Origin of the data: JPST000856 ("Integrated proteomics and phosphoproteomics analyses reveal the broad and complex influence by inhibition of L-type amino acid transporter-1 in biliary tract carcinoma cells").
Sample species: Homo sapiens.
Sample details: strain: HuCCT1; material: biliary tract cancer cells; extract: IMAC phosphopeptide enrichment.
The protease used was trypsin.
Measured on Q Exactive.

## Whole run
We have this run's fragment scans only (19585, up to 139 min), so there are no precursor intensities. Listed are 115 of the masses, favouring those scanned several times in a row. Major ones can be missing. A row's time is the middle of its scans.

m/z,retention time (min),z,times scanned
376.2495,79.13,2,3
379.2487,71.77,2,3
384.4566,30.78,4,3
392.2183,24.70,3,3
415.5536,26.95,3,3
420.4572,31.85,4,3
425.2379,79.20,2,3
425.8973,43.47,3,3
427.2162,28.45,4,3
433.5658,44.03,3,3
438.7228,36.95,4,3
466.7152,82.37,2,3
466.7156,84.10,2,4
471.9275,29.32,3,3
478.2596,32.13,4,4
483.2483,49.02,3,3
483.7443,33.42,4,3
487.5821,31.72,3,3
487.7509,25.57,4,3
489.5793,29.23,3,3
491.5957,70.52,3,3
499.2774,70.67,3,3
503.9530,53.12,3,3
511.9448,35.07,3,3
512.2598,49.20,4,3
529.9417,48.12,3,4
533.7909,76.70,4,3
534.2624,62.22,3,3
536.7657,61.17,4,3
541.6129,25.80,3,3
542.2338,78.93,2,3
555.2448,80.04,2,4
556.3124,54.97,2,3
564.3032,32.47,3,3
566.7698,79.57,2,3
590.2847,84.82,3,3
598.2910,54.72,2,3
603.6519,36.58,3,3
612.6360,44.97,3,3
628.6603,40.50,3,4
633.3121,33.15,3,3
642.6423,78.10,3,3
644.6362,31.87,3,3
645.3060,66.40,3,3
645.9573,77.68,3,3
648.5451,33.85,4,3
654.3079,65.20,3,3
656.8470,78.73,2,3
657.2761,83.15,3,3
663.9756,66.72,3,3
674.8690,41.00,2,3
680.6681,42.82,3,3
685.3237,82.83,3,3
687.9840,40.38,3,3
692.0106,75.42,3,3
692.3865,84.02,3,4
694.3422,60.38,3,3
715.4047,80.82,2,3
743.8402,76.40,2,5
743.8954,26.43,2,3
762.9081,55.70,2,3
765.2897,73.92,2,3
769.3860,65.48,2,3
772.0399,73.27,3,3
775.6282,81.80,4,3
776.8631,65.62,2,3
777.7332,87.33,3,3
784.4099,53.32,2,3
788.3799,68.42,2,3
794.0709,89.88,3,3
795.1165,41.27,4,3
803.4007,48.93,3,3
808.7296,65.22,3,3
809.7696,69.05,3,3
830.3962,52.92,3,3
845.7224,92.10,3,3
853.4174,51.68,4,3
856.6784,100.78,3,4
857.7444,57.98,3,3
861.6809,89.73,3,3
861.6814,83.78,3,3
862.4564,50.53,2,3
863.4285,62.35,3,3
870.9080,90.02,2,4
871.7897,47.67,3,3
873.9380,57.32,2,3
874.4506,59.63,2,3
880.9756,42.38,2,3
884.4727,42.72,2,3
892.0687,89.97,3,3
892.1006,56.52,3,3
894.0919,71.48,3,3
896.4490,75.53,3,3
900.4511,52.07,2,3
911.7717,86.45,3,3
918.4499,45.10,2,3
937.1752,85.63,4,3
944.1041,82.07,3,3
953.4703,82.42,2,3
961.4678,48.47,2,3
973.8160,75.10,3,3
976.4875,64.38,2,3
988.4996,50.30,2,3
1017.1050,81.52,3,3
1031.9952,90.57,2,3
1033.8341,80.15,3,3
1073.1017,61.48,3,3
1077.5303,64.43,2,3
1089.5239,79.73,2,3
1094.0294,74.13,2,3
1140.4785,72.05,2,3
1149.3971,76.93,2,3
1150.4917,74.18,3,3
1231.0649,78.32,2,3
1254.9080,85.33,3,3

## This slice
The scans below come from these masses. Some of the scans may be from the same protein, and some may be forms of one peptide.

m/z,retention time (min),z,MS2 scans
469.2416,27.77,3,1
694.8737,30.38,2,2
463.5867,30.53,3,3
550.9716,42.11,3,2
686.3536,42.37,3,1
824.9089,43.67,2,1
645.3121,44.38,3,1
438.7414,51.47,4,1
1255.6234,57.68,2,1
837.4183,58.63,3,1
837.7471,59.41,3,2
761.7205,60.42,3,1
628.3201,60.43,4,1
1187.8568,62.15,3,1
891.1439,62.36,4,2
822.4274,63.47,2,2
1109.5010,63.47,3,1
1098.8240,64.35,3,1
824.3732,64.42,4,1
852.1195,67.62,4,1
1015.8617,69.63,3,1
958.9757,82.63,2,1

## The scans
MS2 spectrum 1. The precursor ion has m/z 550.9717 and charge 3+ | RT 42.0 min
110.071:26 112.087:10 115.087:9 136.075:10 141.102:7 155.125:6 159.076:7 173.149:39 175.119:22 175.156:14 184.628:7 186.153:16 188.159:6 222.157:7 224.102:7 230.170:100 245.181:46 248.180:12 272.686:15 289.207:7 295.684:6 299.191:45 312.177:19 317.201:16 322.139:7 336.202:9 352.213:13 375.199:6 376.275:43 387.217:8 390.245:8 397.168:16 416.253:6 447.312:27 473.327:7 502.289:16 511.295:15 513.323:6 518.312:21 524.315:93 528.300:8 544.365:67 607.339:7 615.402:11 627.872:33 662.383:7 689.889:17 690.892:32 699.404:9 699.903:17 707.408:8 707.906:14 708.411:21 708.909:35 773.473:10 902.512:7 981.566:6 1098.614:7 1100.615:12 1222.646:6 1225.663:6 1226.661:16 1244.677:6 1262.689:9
Peptide: (+229.16)-S(+79.97)PVREGTAPAK(+229.16) [very strong]
Protein: T-box transcription factor TBX3 (TBX3, O15119)
Peak identities: 112.09 -> immonium R-NH3; 230.17 -> whole tag; 272.69 -> y3++; 375.20 -> b4++; 376.28 -> y1; 397.17 -> b1; 447.31 -> y2; 518.31 -> precursor-H3PO4+++; 544.37 -> y3; 615.40 -> y4; 627.87 -> y10++; 773.47 -> y6; 902.51 -> y7

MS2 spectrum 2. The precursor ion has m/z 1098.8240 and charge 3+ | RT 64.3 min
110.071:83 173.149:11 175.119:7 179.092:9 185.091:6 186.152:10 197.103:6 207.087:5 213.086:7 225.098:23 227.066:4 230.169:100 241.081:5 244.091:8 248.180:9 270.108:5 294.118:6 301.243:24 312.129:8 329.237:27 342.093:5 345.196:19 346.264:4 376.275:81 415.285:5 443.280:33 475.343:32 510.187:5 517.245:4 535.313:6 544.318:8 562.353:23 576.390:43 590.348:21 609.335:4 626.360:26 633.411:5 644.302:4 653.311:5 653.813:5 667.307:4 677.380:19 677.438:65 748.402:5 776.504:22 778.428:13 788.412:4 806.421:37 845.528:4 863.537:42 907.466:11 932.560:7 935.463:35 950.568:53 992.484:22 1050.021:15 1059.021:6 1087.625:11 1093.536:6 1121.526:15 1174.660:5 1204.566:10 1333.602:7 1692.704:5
Peptide: (+229.16)-VNFSEEGET(+79.97)EEDDQDSSHSSVTTVK(+229.16) [strong]
Protein: Torsin-1A-interacting protein 1 (TOR1AIP1, Q5JTV8)
Peak identities: 110.07 -> immonium H; 197.10 -> int SH-CO; 207.09 -> int SH-H2O; 225.10 -> int SH; 230.17 -> whole tag; 244.09 -> int DQ; 294.12 -> int SSH-H2O; 301.24 -> a1; 312.13 -> int SSH; 329.24 -> b1; 376.28 -> y1; 415.29 -> a2; 443.28 -> b2; 475.34 -> y2; 535.31 -> y8-H2O++; 544.32 -> y8++; 562.35 -> a3; 576.39 -> y3; 590.35 -> b3; 677.38 -> b4; 677.44 -> y4; 776.50 -> y5; 778.43 -> a5; 788.41 -> b5-H2O; 806.42 -> b5; 845.53 -> y6-H2O; 863.54 -> y6; 907.47 -> a6; 932.56 -> y7-H2O; 935.46 -> b6; 950.57 -> y7; 992.48 -> b7; 1087.63 -> y8; 1093.54 -> a8; 1121.53 -> b8; 1174.66 -> y9; 1204.57 -> b9-H3PO4; 1333.60 -> b10-H3PO4; 1692.70 -> b13-H3PO4

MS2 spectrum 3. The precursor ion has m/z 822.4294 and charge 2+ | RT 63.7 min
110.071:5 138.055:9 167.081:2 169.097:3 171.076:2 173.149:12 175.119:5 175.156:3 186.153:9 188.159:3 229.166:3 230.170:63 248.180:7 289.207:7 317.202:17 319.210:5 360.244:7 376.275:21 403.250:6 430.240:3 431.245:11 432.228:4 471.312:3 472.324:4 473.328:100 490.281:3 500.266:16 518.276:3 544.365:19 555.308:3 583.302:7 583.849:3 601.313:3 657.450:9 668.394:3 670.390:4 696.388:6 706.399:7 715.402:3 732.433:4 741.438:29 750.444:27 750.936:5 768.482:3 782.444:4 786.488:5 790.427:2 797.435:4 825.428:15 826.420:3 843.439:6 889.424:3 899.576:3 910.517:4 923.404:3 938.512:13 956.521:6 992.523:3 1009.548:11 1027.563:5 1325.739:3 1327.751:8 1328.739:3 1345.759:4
Peptide: (+229.16)-SNS(+79.97)M(+15.99)LELAPK(+229.16) [very strong]
Protein: Cingulin (CGN, Q9P2M7)
Peak identities: 230.17 -> whole tag; 289.21 -> a1; 317.20 -> b1; 376.28 -> y1; 403.25 -> a2; 431.25 -> b2; 473.33 -> y2; 500.27 -> b3-H3PO4; 544.37 -> y3; 657.45 -> y4; 768.48 -> y5-H2O; 786.49 -> y5; 790.43 -> precursor-CH4SO++; 889.42 -> b6-H3PO4; 899.58 -> y6; 923.40 -> b6-CH4SO

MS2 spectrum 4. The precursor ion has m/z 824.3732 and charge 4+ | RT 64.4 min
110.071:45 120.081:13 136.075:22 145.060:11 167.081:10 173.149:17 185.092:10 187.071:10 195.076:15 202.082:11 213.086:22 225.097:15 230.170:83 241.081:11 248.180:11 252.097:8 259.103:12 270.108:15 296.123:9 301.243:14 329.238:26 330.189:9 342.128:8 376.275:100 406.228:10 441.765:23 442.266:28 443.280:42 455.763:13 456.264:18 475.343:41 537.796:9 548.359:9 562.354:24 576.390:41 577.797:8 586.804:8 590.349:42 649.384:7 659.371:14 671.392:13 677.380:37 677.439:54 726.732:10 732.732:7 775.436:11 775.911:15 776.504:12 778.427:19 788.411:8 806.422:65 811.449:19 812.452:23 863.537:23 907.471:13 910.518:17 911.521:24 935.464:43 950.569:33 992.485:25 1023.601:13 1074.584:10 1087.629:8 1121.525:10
Peptide: (+229.16)-VNFSEEGET(+79.97)EEDDQDSSHSSVTTVK(+229.16) [weak]; alternatively (+229.16)-VNFSEEGETEEDDQDS(+79.97)SHSSVTTVK(+229.16) [very weak]; alternatively (+229.16)-VNFSEEGETEEDDQDSS(+79.97)HSSVTTVK(+229.16) [very weak]
Same sequence; the site is what is uncertain.
Protein: Torsin-1A-interacting protein 1 (TOR1AIP1, Q5JTV8)
Peak identities (best match): 110.07 -> immonium H; 120.08 -> immonium F; 187.07 -> int EG; 225.10 -> int SH; 230.17 -> whole tag; 301.24 -> a1; 329.24 -> b1; 376.28 -> y1; 443.28 -> b2; 475.34 -> y2; 562.35 -> a3; 576.39 -> y3; 590.35 -> b3; 649.38 -> a4; 659.37 -> b4-H2O; 677.38 -> b4; 677.44 -> y4; 776.50 -> y5; 778.43 -> a5; 788.41 -> b5-H2O; 806.42 -> b5; 863.54 -> y6; 907.47 -> a6; 935.46 -> b6; 950.57 -> y7; 992.49 -> b7; 1087.63 -> y8; 1121.53 -> b8

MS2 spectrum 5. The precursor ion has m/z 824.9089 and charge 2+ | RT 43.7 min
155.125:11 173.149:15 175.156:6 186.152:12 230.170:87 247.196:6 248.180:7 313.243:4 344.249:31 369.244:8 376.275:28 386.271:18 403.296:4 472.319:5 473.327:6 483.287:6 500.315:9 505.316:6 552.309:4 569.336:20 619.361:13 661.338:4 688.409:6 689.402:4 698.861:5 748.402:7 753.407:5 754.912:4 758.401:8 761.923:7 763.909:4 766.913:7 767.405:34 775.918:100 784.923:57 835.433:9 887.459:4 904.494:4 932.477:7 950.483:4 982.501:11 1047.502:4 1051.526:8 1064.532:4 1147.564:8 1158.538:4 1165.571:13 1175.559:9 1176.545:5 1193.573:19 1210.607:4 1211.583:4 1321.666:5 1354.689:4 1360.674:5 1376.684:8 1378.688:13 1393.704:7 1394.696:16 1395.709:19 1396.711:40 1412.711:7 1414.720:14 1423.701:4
Peptide: (+229.16)-RNS(+79.97)FSENEK(+229.16) [very strong]
Protein: Pre-mRNA-splicing factor CWC22 homolog (CWC22, Q9HCG8)
Peak identities: 230.17 -> whole tag; 376.28 -> y1; 386.27 -> b1; 472.32 -> a2; 483.29 -> b2-NH3; 500.32 -> b2; 505.32 -> y2; 569.34 -> b3-H3PO4; 619.36 -> y3; 748.40 -> y4; 775.92 -> precursor-H3PO4++; 835.43 -> y5; 932.48 -> b6-H3PO4; 982.50 -> y6; 1051.53 -> y7-H3PO4; 1165.57 -> y8-H3PO4; 1175.56 -> b8-H3PO4

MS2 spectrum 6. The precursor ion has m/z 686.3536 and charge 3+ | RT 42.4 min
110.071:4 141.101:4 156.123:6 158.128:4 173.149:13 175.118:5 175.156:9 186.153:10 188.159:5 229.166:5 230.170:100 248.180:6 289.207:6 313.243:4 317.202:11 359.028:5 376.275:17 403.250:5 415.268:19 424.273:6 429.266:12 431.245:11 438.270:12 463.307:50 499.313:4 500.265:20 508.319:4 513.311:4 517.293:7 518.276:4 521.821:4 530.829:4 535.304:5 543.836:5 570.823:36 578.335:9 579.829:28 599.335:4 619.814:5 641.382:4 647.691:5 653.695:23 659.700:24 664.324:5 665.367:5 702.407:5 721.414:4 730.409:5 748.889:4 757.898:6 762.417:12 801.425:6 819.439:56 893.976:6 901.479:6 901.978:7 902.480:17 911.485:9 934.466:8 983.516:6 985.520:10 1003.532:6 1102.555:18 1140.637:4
Peptide: (+229.16)-SNS(+79.97)K(+229.16)PADGPSDSK(+229.16) [very strong]
Protein: Isoform 3 of Formin-1 (FMN1, Q68DA7-3)
Peak identities: 230.17 -> whole tag; 289.21 -> a1; 317.20 -> b1; 376.28 -> y1; 403.25 -> a2; 429.27 -> b4-H3PO4++; 431.25 -> b2; 463.31 -> y2; 500.27 -> b3-H3PO4; 513.31 -> b6-H3PO4++; 570.82 -> b7-H3PO4++; 578.34 -> y3; 599.34 -> b8-H3PO4++; 619.81 -> b7++; 641.38 -> int K(+229.16)PAD; 653.70 -> precursor-H3PO4+++; 665.37 -> y4; 730.41 -> y10++; 748.89 -> b11-H3PO4++; 762.42 -> y5; 801.43 -> y6-H2O; 819.44 -> y6; 934.47 -> y7; 1102.56 -> y9; 1140.64 -> b7-H3PO4

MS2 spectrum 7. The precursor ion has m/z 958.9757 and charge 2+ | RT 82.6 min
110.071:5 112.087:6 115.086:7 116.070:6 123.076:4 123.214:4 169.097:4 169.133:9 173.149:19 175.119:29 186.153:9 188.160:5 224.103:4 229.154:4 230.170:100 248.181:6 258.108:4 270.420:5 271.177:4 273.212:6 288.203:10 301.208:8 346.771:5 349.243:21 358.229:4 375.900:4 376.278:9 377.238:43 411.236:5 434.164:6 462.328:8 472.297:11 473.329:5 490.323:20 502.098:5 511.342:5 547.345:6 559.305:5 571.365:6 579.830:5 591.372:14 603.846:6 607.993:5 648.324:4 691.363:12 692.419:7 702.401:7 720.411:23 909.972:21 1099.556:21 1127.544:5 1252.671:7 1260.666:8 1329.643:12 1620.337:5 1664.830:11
Peptide: (+229.16)-FITEPVSGAEMGT(+79.97)LR [strong]
Protein: Cingulin (CGN, Q9P2M7)
Peak identities: 112.09 -> immonium R-NH3; 175.12 -> y1; 230.17 -> whole tag; 258.11 -> int GAE; 271.18 -> y2-NH3; 288.20 -> y2; 349.24 -> a1; 377.24 -> b1; 462.33 -> a2; 490.32 -> b2; 559.31 -> y5-H3PO4; 591.37 -> b3; 692.42 -> a4; 702.40 -> b4-H2O; 720.41 -> b4; 1099.56 -> y11-H3PO4; 1260.67 -> b10; 1329.64 -> y13-H3PO4

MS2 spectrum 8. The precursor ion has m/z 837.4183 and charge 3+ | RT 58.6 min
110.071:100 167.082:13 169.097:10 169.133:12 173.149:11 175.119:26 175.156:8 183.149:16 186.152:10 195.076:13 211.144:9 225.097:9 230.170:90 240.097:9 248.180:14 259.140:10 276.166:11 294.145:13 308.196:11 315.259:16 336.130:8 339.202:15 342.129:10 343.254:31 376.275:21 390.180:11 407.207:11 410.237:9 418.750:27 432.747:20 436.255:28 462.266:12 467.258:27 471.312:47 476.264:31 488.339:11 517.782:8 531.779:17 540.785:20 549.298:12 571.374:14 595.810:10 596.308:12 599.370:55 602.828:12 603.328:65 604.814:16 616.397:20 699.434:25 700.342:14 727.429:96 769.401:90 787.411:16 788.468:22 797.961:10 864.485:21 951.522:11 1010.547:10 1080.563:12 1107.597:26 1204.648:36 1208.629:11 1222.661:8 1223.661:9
Peptide: (+229.16)-LQQQHSEQPPLQPS(+79.97)PVMTR [very strong]
Protein: Torsin-1A-interacting protein 1 (TOR1AIP1, Q5JTV8)
Peak identities: 110.07 -> immonium H; 175.12 -> y1; 183.15 -> int PL-CO; 211.14 -> int PL; 225.10 -> int HS; 230.17 -> whole tag; 259.14 -> y2-NH3; 276.17 -> y2; 308.20 -> int PPL; 315.26 -> a1; 339.20 -> int PLQ; 343.25 -> b1; 390.18 -> y3-NH3; 407.21 -> y3; 432.75 -> b5++; 436.26 -> int QPPL; 467.26 -> b6-H2O++; 471.31 -> b2; 476.26 -> b6++; 531.78 -> b7-H2O++; 540.79 -> b7++; 571.37 -> a3; 595.81 -> b8-H2O++; 596.31 -> b8-H2O++ isotope; 599.37 -> b3; 602.83 -> y11-H3PO4++; 603.33 -> y5; 604.81 -> b8++; 699.43 -> a4; 727.43 -> b4; 769.40 -> y7-H3PO4; 864.49 -> b5; 951.52 -> b6; 1010.55 -> y9-H3PO4; 1080.56 -> b7; 1107.60 -> y10-H3PO4; 1204.65 -> y11-H3PO4; 1208.63 -> b8

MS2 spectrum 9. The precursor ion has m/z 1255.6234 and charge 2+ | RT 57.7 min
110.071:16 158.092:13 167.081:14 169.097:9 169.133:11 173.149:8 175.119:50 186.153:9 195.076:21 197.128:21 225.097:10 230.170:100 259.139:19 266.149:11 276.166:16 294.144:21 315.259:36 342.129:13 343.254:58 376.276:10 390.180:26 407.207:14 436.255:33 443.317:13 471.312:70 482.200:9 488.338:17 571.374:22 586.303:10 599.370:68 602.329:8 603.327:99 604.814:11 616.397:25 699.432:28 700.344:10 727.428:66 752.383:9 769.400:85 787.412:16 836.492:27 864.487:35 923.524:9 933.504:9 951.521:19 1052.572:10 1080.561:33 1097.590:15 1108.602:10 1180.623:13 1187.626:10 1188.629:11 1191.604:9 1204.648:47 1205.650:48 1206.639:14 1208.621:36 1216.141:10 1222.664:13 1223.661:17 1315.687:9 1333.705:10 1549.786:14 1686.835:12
Same neutral mass as scan 8, at another charge. Shared peaks include scan 8's b5, b6, b7, b8, y1, y2, y3 and y5.
Peptide: (+229.16)-LQQQHSEQPPLQPS(+79.97)PVMTR [very strong]
Protein: Torsin-1A-interacting protein 1 (TOR1AIP1, Q5JTV8)
Peak identities: 110.07 -> immonium H; 158.09 -> y1-NH3; 169.13 -> int PV-CO; 175.12 -> y1; 197.13 -> int PV; 225.10 -> int HS; 230.17 -> whole tag; 259.14 -> y2-NH3; 276.17 -> y2; 315.26 -> a1; 343.25 -> b1; 390.18 -> y3-NH3; 407.21 -> y3; 436.26 -> int QPPL; 443.32 -> a2; 471.31 -> b2; 482.20 -> int QHSE; 571.37 -> a3; 586.30 -> y5-NH3; 599.37 -> b3; 603.33 -> y5; 699.43 -> a4; 727.43 -> b4; 769.40 -> y7-H3PO4; 836.49 -> a5; 864.49 -> b5; 923.52 -> a6; 933.50 -> b6-H2O; 951.52 -> b6; 1052.57 -> a7; 1080.56 -> b7; 1180.62 -> a8; 1204.65 -> y11-H3PO4; 1205.65 -> y11-H3PO4 isotope; 1206.64 -> precursor-H3PO4++; 1208.62 -> b8

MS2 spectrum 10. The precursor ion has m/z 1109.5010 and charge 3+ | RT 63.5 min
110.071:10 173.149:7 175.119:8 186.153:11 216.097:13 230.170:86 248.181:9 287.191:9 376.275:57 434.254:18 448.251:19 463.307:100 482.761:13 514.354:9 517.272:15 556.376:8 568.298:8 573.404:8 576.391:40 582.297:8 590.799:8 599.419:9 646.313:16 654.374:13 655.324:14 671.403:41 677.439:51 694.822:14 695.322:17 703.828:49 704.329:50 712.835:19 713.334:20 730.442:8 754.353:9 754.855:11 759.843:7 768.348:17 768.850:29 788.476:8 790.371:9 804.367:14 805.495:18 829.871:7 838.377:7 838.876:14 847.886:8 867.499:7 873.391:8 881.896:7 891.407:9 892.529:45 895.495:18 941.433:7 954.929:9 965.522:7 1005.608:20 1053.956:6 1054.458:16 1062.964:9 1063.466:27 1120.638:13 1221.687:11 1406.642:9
Peptide: (+229.16)-GLRDSHS(+79.97)SEEDEAS(+79.97)SQTDLSQTISK(+229.16) with an M+1 precursor [weak]; alternatively (+229.16)-GLRDSHS(+79.97)SEEDEASS(+79.97)QTDLSQTISK(+229.16) with an M+1 precursor [weak]
Same sequence; the site is what is uncertain.
Protein: Torsin-1A-interacting protein 1 (TOR1AIP1, Q5JTV8)
Peak identities (best match): 110.07 -> immonium H; 216.10 -> int SQ; 230.17 -> whole tag; 287.19 -> b1; 376.28 -> y1; 448.25 -> b6++; 463.31 -> y2; 482.76 -> b7-H3PO4++; 556.38 -> b3; 576.39 -> y3; 590.80 -> b9-H3PO4++; 654.37 -> b4-NH3; 655.32 -> b10-H3PO4++; 671.40 -> b4; 677.44 -> y4; 712.84 -> b11-H3PO4++; 713.33 -> b11-H3PO4++ isotope; 788.48 -> y5-NH3; 805.50 -> y5; 867.50 -> a6; 892.53 -> y6; 895.50 -> b6; 1005.61 -> y7; 1120.64 -> y8; 1221.69 -> y9

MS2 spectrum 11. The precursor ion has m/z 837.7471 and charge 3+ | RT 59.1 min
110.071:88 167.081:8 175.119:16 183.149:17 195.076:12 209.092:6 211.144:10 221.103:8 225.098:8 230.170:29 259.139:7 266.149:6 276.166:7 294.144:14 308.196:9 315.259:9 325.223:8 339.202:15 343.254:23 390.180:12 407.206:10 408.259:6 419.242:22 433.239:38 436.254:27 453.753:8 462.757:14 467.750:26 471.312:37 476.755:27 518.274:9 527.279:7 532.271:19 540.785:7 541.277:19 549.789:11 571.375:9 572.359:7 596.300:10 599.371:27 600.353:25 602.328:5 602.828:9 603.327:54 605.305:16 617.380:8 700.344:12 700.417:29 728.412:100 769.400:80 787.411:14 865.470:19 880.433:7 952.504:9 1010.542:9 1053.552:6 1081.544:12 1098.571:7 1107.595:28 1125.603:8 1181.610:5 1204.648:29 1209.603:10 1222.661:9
Peptide: (+229.16)-LQQ(+0.98)QHS(+79.97)EQPPLQPSPVMTR [weak]; alternatively (+229.16)-LQQQ(+0.98)HS(+79.97)EQPPLQPSPVMTR [weak]
Protein: Torsin-1A-interacting protein 1 (TOR1AIP1, Q5JTV8)
Peak identities (best match): 110.07 -> immonium H; 175.12 -> y1; 183.15 -> int PL-CO; 211.14 -> int PL; 230.17 -> whole tag; 259.14 -> y2-NH3; 276.17 -> y2; 308.20 -> int PPL; 315.26 -> a1; 339.20 -> int PLQ; 343.25 -> b1; 390.18 -> y3-NH3; 407.21 -> y3; 433.24 -> b5++; 436.25 -> int QPPL; 467.75 -> b6-H3PO4++; 471.31 -> b2; 532.27 -> b7-H3PO4++; 572.36 -> a3; 596.30 -> b8-H3PO4++; 600.35 -> b3; 602.83 -> y11-H2O++; 603.33 -> y5; 700.42 -> a4; 728.41 -> b4; 769.40 -> y7-H2O; 787.41 -> y7; 865.47 -> b5; 1010.54 -> y9-H2O; 1107.60 -> y10-H2O; 1125.60 -> y10; 1204.65 -> y11-H2O; 1222.66 -> y11

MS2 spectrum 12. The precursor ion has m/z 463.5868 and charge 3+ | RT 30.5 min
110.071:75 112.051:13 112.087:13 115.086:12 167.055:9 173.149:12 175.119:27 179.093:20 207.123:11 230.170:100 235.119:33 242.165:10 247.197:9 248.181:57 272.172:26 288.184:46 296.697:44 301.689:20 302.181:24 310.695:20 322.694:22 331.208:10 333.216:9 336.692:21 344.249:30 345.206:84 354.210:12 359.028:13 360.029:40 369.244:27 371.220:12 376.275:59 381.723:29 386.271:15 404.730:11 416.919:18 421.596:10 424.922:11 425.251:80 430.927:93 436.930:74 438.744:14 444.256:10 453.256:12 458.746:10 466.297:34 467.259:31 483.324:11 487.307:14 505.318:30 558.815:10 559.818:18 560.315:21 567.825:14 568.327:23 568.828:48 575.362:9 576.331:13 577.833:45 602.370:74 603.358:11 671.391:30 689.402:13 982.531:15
Peptide: (+229.16)-RPHS(+79.97)PEK(+229.16) [very strong]
Protein: Nuclear cap-binding protein subunit 3 (NCBP3, Q53F19)
Peak identities: 110.07 -> immonium H; 112.09 -> immonium R-NH3; 230.17 -> whole tag; 242.17 -> b2++; 301.69 -> y3++; 302.18 -> b3-NH3++; 310.70 -> b3++; 345.21 -> b4-H3PO4++; 376.28 -> y1; 386.27 -> b1; 404.73 -> y5-H3PO4++; 430.93 -> precursor-H3PO4+++; 453.26 -> y6-H3PO4++; 466.30 -> b2-NH3; 483.32 -> b2; 487.31 -> y2-H2O; 505.32 -> y2; 602.37 -> y3; 603.36 -> b3-NH3; 671.39 -> y4-H3PO4; 689.40 -> b4-H3PO4

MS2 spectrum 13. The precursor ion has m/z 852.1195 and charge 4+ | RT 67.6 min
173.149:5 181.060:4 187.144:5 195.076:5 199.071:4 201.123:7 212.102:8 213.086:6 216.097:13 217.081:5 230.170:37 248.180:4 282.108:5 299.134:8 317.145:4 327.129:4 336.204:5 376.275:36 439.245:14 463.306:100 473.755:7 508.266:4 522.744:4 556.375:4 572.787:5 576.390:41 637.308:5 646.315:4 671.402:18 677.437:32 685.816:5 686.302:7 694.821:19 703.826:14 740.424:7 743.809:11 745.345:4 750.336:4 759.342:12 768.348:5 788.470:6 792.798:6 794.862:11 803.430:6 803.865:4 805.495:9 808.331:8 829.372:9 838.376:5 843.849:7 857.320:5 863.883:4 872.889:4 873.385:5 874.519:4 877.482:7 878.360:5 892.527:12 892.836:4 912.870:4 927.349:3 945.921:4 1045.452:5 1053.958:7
Peptide: (+229.16)-GLRDS(+79.97)HS(+79.97)S(+79.97)EEDEASSQTDLSQTISK(+229.16) [strong]
Protein: Torsin-1A-interacting protein 1 (TOR1AIP1, Q5JTV8)
Peak identities: 199.07 -> int TD-H2O; 201.12 -> int LS; 216.10 -> int SQ; 217.08 -> int TD; 230.17 -> whole tag; 299.13 -> int SQT-H2O; 317.15 -> int SQT; 336.20 -> b4++; 376.28 -> y1; 439.25 -> b6-H3PO4++; 463.31 -> y2; 522.74 -> b7-H3PO4++; 556.38 -> b3; 576.39 -> y3; 671.40 -> b4; 677.44 -> y4; 740.42 -> b5-H3PO4; 788.47 -> y5-NH3; 792.80 -> b11-H3PO4++; 805.50 -> y5; 857.32 -> b12-H3PO4++; 874.52 -> y6-H2O; 877.48 -> b6-H3PO4; 892.53 -> y6; 892.84 -> b13-H3PO4++

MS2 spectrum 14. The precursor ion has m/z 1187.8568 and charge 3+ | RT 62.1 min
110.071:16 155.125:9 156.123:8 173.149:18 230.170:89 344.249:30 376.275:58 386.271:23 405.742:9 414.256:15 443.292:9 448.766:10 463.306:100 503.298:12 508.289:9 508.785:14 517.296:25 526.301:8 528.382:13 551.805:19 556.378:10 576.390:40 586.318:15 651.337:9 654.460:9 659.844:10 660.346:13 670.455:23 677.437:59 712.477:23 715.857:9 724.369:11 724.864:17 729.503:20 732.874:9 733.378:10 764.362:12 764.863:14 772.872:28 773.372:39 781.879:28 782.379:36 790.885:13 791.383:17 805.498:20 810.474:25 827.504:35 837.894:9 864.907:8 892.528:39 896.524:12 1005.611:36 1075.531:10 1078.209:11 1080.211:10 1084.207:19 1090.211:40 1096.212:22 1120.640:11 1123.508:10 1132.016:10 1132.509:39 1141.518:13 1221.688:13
Compared with scan 13, the neutral mass is about 156.10 Da heavier. Recurring here: that scan's y1, y2, y3, y4, y5 and y6. Moved by the same mass, divided by the ion's charge: scan 13's b3 to 712.48 (b4 here), b4 to 827.50 (b5 here), b4++ to 414.26 (b5++ here).
Peptide: (+229.16)-RGLRDS(+79.97)HSSEEDEAS(+79.97)S(+79.97)QTDLSQTISK(+229.16) [moderate]
Protein: Torsin-1A-interacting protein 1 (TOR1AIP1, Q5JTV8), if the peptide is right
Peak identities: 110.07 -> immonium H; 230.17 -> whole tag; 376.28 -> y1; 386.27 -> b1; 405.74 -> b5-NH3++; 414.26 -> b5++; 443.29 -> b2; 448.77 -> b6-H3PO4++; 463.31 -> y2; 517.30 -> b7-H3PO4++; 528.38 -> a3; 556.38 -> b3; 576.39 -> y3; 677.44 -> y4; 712.48 -> b4; 790.89 -> b12-H3PO4++; 791.38 -> b12-H3PO4++ isotope; 805.50 -> y5; 810.47 -> b5-NH3; 827.50 -> b5; 892.53 -> y6; 896.52 -> b6-H3PO4; 1005.61 -> y7; 1120.64 -> y8; 1221.69 -> y9

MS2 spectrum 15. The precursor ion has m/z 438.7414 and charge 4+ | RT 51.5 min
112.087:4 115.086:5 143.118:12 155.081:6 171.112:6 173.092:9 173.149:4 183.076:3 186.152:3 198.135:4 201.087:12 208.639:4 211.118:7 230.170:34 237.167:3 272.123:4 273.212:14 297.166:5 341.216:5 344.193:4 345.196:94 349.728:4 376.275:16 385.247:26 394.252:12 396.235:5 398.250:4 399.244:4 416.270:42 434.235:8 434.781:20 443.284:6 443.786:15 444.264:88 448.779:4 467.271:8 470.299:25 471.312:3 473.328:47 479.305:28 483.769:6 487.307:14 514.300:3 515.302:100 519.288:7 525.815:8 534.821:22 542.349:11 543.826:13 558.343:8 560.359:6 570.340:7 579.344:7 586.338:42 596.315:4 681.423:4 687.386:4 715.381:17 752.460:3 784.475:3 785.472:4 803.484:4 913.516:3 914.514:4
Peptide: (+229.16)-DVAAEAVARS(+79.97)PK(+229.16) [very strong]
Protein: Protein O-mannosyl-transferase 2 (POMT2, Q9UKY4)
Peak identities: 112.09 -> immonium R-NH3; 143.12 -> int VA-CO; 171.11 -> int VA; 173.09 -> int AE-CO; 183.08 -> int AE-H2O; 201.09 -> int AE; 230.17 -> whole tag; 237.17 -> y2++; 272.12 -> int AAE; 345.20 -> b1; 349.73 -> y4-H3PO4++; 376.28 -> y1; 385.25 -> y5-H3PO4++; 398.25 -> int AVAR; 416.27 -> a2; 434.24 -> y5++; 434.78 -> y6-H3PO4++; 444.26 -> b2; 470.30 -> y7-H3PO4++; 473.33 -> y2; 483.77 -> y6++; 487.31 -> a3; 515.30 -> b3; 519.29 -> y7++; 534.82 -> y8-H3PO4++; 542.35 -> y3-H3PO4; 558.34 -> a4; 570.34 -> y9-H3PO4++; 586.34 -> b4; 687.39 -> a5; 715.38 -> b5

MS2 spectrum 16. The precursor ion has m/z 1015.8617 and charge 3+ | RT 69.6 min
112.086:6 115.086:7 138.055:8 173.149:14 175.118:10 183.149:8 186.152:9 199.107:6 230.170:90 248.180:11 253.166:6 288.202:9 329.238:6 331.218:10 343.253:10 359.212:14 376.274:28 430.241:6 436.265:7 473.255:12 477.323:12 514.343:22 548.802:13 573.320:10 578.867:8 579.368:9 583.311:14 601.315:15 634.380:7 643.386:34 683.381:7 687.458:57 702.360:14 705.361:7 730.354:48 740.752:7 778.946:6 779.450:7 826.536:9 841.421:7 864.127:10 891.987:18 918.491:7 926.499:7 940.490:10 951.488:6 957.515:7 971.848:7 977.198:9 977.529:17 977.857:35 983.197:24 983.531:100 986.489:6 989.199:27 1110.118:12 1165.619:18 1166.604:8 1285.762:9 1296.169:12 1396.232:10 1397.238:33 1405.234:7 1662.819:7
Peptide: (+229.16)-ENQEPLRS(+79.97)PEVGDEEALRPLTK(+229.16) [very strong]
Protein: Nestin (NES, P48681)
Peak identities: 112.09 -> immonium R-NH3; 230.17 -> whole tag; 331.22 -> a1; 359.21 -> b1; 376.27 -> y1; 473.26 -> b2; 477.32 -> y2; 514.34 -> y7++; 548.80 -> b7++; 573.32 -> a3; 578.87 -> y8++; 579.37 -> y8++ isotope; 601.32 -> b3; 634.38 -> y9-H2O++; 643.39 -> y9++; 687.46 -> y4; 702.36 -> a4; 730.35 -> b4; 778.95 -> y12++; 779.45 -> y12++ isotope; 826.54 -> y5-NH3; 891.99 -> y14++; 926.50 -> y15-H3PO4++; 940.49 -> b6; 983.20 -> precursor-H3PO4+++; 1165.62 -> b8-H3PO4; 1285.76 -> y9; 1662.82 -> b13-H3PO4

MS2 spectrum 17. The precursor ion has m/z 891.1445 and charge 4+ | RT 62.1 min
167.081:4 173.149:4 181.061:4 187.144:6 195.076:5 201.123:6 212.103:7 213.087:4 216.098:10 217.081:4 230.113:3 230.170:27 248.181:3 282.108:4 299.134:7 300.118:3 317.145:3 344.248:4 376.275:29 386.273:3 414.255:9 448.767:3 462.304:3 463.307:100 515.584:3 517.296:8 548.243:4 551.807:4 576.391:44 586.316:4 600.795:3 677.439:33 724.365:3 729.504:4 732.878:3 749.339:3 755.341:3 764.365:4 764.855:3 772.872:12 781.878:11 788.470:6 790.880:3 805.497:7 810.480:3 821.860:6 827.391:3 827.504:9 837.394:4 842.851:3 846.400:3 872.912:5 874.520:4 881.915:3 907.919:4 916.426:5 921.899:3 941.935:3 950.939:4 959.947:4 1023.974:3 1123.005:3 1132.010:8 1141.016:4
Peptide: (+229.16)-RGLRDS(+79.97)HSSEEDEASSQT(+79.97)DLS(+79.97)QTISK(+229.16) [very weak]; alternatively (+229.16)-RGLRDS(+79.97)HSSEEDEAS(+79.97)SQTDLS(+79.97)QTISK(+229.16) [very weak]; alternatively (+229.16)-RGLRDS(+79.97)HSSEEDEASS(+79.97)QTDLS(+79.97)QTISK(+229.16) [very weak]; alternatively (+229.16)-RGLRDS(+79.97)HS(+79.97)SEEDEASSQTDLS(+79.97)QTISK(+229.16) [very weak]
Same sequence; the site is what is uncertain.
Protein: Torsin-1A-interacting protein 1 (TOR1AIP1, Q5JTV8), if the peptide is right
Peak identities (best match): 201.12 -> int IS; 212.10 -> int QT-H2O; 216.10 -> int SQ; 217.08 -> int SE; 230.11 -> int QT; 230.17 -> whole tag; 376.28 -> y1; 386.27 -> b1; 414.26 -> b5++; 448.77 -> b6-H3PO4++; 463.31 -> y2; 517.30 -> b7-H3PO4++; 576.39 -> y3; 600.80 -> b8-H2O++; 677.44 -> y4; 755.34 -> y10++; 788.47 -> y5-NH3; 790.88 -> b12-H3PO4++; 805.50 -> y5; 810.48 -> b5-NH3; 827.50 -> b5; 874.52 -> y6-H3PO4; 950.94 -> y15-H3PO4++

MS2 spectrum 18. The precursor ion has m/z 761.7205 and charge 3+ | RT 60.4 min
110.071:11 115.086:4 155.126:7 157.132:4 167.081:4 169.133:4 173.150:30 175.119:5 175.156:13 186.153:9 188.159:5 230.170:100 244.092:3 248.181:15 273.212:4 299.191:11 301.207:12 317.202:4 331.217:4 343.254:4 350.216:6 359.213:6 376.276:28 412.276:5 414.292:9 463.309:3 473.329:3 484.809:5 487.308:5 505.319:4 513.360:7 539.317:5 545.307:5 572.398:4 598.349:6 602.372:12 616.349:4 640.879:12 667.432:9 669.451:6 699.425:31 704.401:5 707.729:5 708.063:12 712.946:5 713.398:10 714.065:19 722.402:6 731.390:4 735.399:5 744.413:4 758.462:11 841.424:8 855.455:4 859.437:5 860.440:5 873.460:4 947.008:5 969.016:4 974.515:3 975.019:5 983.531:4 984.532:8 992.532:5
Peptide: (+229.16)-SLGEQDQM(+15.99)T(+79.97)LRPPEK(+229.16) [very strong]
Protein: Nestin (NES, P48681)
Peak identities: 230.17 -> whole tag; 317.20 -> b1; 350.22 -> y4++; 376.28 -> y1; 412.28 -> b2-H2O; 484.81 -> y6++; 487.31 -> b3; 505.32 -> y2; 602.37 -> y3; 616.35 -> b4; 699.43 -> y4; 744.41 -> b5; 841.42 -> b6-H2O; 859.44 -> b6; 860.44 -> b6 isotope

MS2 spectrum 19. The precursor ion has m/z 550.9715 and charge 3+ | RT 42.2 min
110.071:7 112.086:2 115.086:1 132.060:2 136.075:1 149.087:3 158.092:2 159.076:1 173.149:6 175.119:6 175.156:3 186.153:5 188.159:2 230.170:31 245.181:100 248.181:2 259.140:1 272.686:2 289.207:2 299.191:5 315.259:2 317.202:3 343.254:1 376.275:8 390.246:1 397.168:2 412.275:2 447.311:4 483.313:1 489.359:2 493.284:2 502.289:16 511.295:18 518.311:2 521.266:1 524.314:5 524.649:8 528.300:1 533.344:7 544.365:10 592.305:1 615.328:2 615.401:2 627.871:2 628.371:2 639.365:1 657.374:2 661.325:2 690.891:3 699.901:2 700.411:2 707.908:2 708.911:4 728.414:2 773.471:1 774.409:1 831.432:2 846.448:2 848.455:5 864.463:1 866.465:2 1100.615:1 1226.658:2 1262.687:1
The same precursor as scan 1 and at about the same time. Shared peaks include that scan's b1, y1, y2, y3, y3++, y4, y6 and y10++.
Peptide: (+229.16)-S(+79.97)PVREGTAPAK(+229.16) [strong]
Protein: T-box transcription factor TBX3 (TBX3, O15119)
Peak identities: 112.09 -> immonium R-NH3; 230.17 -> whole tag; 272.69 -> y3++; 376.28 -> y1; 397.17 -> b1; 447.31 -> y2; 518.31 -> precursor-H3PO4+++; 544.37 -> y3; 615.40 -> y4; 627.87 -> y10++; 628.37 -> y10++ isotope; 773.47 -> y6

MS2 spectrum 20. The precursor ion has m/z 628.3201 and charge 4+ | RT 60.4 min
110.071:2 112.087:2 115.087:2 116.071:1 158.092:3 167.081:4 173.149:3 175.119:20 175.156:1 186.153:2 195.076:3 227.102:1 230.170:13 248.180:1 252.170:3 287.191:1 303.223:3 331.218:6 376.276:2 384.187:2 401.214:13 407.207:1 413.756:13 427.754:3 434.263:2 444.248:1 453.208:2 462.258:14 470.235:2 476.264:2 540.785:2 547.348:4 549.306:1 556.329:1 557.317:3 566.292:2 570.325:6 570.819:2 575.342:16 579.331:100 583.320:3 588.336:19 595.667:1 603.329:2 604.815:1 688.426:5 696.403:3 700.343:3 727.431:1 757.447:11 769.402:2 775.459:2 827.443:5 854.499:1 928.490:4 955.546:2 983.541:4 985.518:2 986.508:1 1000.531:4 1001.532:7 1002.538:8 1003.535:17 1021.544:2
Same neutral mass as scan 8, in a different charge state, but 2 min later. Recurring here: scan 8's b4, b6++, b7++, b8++, y1, y3 and y5.
Peptide: (+229.16)-LQQQHSEQPPLQPS(+79.97)PVMTR [strong]
Protein: Torsin-1A-interacting protein 1 (TOR1AIP1, Q5JTV8)
Peak identities: 110.07 -> immonium H; 112.09 -> immonium R-NH3; 158.09 -> y1-NH3; 175.12 -> y1; 230.17 -> whole tag; 407.21 -> y3; 476.26 -> b6++; 540.79 -> b7++; 603.33 -> y5; 604.82 -> b8++; 727.43 -> b4; 769.40 -> y7-H3PO4; 1003.54 -> b16-H3PO4++

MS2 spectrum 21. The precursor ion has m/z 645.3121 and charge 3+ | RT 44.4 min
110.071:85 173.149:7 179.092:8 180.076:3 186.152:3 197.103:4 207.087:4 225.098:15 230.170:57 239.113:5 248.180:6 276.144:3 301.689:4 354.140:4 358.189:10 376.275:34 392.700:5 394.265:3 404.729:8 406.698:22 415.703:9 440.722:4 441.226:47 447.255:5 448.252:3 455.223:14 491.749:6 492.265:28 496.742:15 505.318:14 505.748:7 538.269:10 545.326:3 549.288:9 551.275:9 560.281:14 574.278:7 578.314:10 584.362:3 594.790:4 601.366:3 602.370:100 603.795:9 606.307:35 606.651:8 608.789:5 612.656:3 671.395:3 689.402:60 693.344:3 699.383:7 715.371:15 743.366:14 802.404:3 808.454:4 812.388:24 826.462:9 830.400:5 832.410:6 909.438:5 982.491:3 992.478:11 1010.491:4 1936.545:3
Peptide: not identified

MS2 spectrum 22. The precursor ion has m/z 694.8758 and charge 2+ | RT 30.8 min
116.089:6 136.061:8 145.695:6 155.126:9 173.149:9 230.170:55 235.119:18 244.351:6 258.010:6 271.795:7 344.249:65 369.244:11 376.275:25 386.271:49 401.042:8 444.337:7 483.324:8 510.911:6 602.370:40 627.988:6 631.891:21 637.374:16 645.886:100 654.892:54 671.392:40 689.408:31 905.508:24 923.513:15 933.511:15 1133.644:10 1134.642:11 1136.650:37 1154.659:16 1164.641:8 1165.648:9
Same neutral mass as scan 12, in a different charge state and at about the same time. Recurring here: that scan's b1, b2, y1 and y3.
Peptide: (+229.16)-RPHS(+79.97)PEK(+229.16) [very strong]
Protein: Nuclear cap-binding protein subunit 3 (NCBP3, Q53F19)
Peak identities: 230.17 -> whole tag; 235.12 -> int PH; 376.28 -> y1; 386.27 -> b1; 483.32 -> b2; 602.37 -> y3; 645.89 -> precursor-H3PO4++; 671.39 -> y4-H3PO4; 689.41 -> b4-H3PO4; 905.51 -> y6-H3PO4

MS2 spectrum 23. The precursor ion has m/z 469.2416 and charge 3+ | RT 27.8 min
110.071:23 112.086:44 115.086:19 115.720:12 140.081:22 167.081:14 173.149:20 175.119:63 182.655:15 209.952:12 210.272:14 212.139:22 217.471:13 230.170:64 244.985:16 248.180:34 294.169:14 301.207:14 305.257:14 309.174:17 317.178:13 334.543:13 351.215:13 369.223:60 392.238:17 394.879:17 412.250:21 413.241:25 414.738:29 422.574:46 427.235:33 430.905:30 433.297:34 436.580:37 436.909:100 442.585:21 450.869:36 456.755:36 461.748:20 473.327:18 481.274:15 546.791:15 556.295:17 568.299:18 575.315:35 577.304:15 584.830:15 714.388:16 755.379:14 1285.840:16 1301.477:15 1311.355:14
Peptide: (+229.16)-AC(+57.02)RPRS(+79.97)PPR [strong]
Protein: Histone RNA hairpin-binding protein (SLBP, Q14493)
Peak identities: 112.09 -> immonium R-NH3; 175.12 -> y1; 230.17 -> whole tag; 301.21 -> b1; 309.17 -> b3++; 351.22 -> y3-H2O; 369.22 -> y3; 427.24 -> b5-NH3++; 436.58 -> precursor-H3PO4+++; 714.39 -> b4

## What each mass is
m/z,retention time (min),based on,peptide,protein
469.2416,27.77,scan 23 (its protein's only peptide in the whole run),(+229.16)-AC(+57.02)RPRS(+79.97)PPR,SLBP (rests on one peptide)
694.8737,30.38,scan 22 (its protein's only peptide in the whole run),(+229.16)-RPHS(+79.97)PEK(+229.16),NCBP3 (rests on one peptide)
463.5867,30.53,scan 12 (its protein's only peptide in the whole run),(+229.16)-RPHS(+79.97)PEK(+229.16),NCBP3 (rests on one peptide)
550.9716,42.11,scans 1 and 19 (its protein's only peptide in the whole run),(+229.16)-S(+79.97)PVREGTAPAK(+229.16),TBX3 (rests on one peptide)
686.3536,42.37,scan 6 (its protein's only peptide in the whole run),(+229.16)-SNS(+79.97)K(+229.16)PADGPSDSK(+229.16),FMN1 (rests on one peptide)
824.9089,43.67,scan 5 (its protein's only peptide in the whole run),(+229.16)-RNS(+79.97)FSENEK(+229.16),CWC22 (rests on one peptide)
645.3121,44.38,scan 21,unknown,-
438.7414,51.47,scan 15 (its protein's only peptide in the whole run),(+229.16)-DVAAEAVARS(+79.97)PK(+229.16),POMT2 (rests on one peptide)
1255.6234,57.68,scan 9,(+229.16)-LQQQHSEQPPLQPS(+79.97)PVMTR,TOR1AIP1
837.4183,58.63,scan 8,(+229.16)-LQQQHSEQPPLQPS(+79.97)PVMTR,TOR1AIP1
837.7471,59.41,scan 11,(+229.16)-LQQ(+0.98)QHS(+79.97)EQPPLQPSPVMTR (uncertain),TOR1AIP1
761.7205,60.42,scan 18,(+229.16)-SLGEQDQM(+15.99)T(+79.97)LRPPEK(+229.16),NES
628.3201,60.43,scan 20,(+229.16)-LQQQHSEQPPLQPS(+79.97)PVMTR,TOR1AIP1
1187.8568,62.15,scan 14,(+229.16)-RGLRDS(+79.97)HSSEEDEAS(+79.97)S(+79.97)QTDLSQTISK(+229.16) (uncertain),"TOR1AIP1, if the peptide is right"
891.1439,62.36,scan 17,(+229.16)-RGLRDS(+79.97)HSSEEDEASSQT(+79.97)DLS(+79.97)QTISK(+229.16) (only a guess),"TOR1AIP1, if the peptide is right"
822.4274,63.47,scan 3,(+229.16)-SNS(+79.97)M(+15.99)LELAPK(+229.16),CGN
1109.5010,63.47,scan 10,(+229.16)-GLRDSHS(+79.97)SEEDEAS(+79.97)SQTDLSQTISK(+229.16) with an M+1 precursor (site uncertain),TOR1AIP1
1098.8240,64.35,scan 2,(+229.16)-VNFSEEGET(+79.97)EEDDQDSSHSSVTTVK(+229.16),TOR1AIP1
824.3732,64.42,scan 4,(+229.16)-VNFSEEGET(+79.97)EEDDQDSSHSSVTTVK(+229.16) (site uncertain),TOR1AIP1
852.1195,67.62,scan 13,(+229.16)-GLRDS(+79.97)HS(+79.97)S(+79.97)EEDEASSQTDLSQTISK(+229.16),TOR1AIP1
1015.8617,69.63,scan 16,(+229.16)-ENQEPLRS(+79.97)PEVGDEEALRPLTK(+229.16),NES
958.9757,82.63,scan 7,(+229.16)-FITEPVSGAEMGT(+79.97)LR,CGN

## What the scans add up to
- Scans 2, 4, 8, 9, 10, 11, 13 and 20: 3 peptides of Torsin-1A-interacting protein 1 (TOR1AIP1, Q5JTV8). These scans cover residues 130-148, 150-174 and 212-236 of its 583 residues. Scans 14 and 17 may belong here too.
- Scans 3 and 7: 2 peptides of Cingulin (CGN, Q9P2M7). These scans cover residues 22-36 and 153-162 of its 1203 residues.
- Scans 16 and 18: 2 peptides of Nestin (NES, P48681). These scans cover residues 673-694 and 768-782 of its 1621 residues.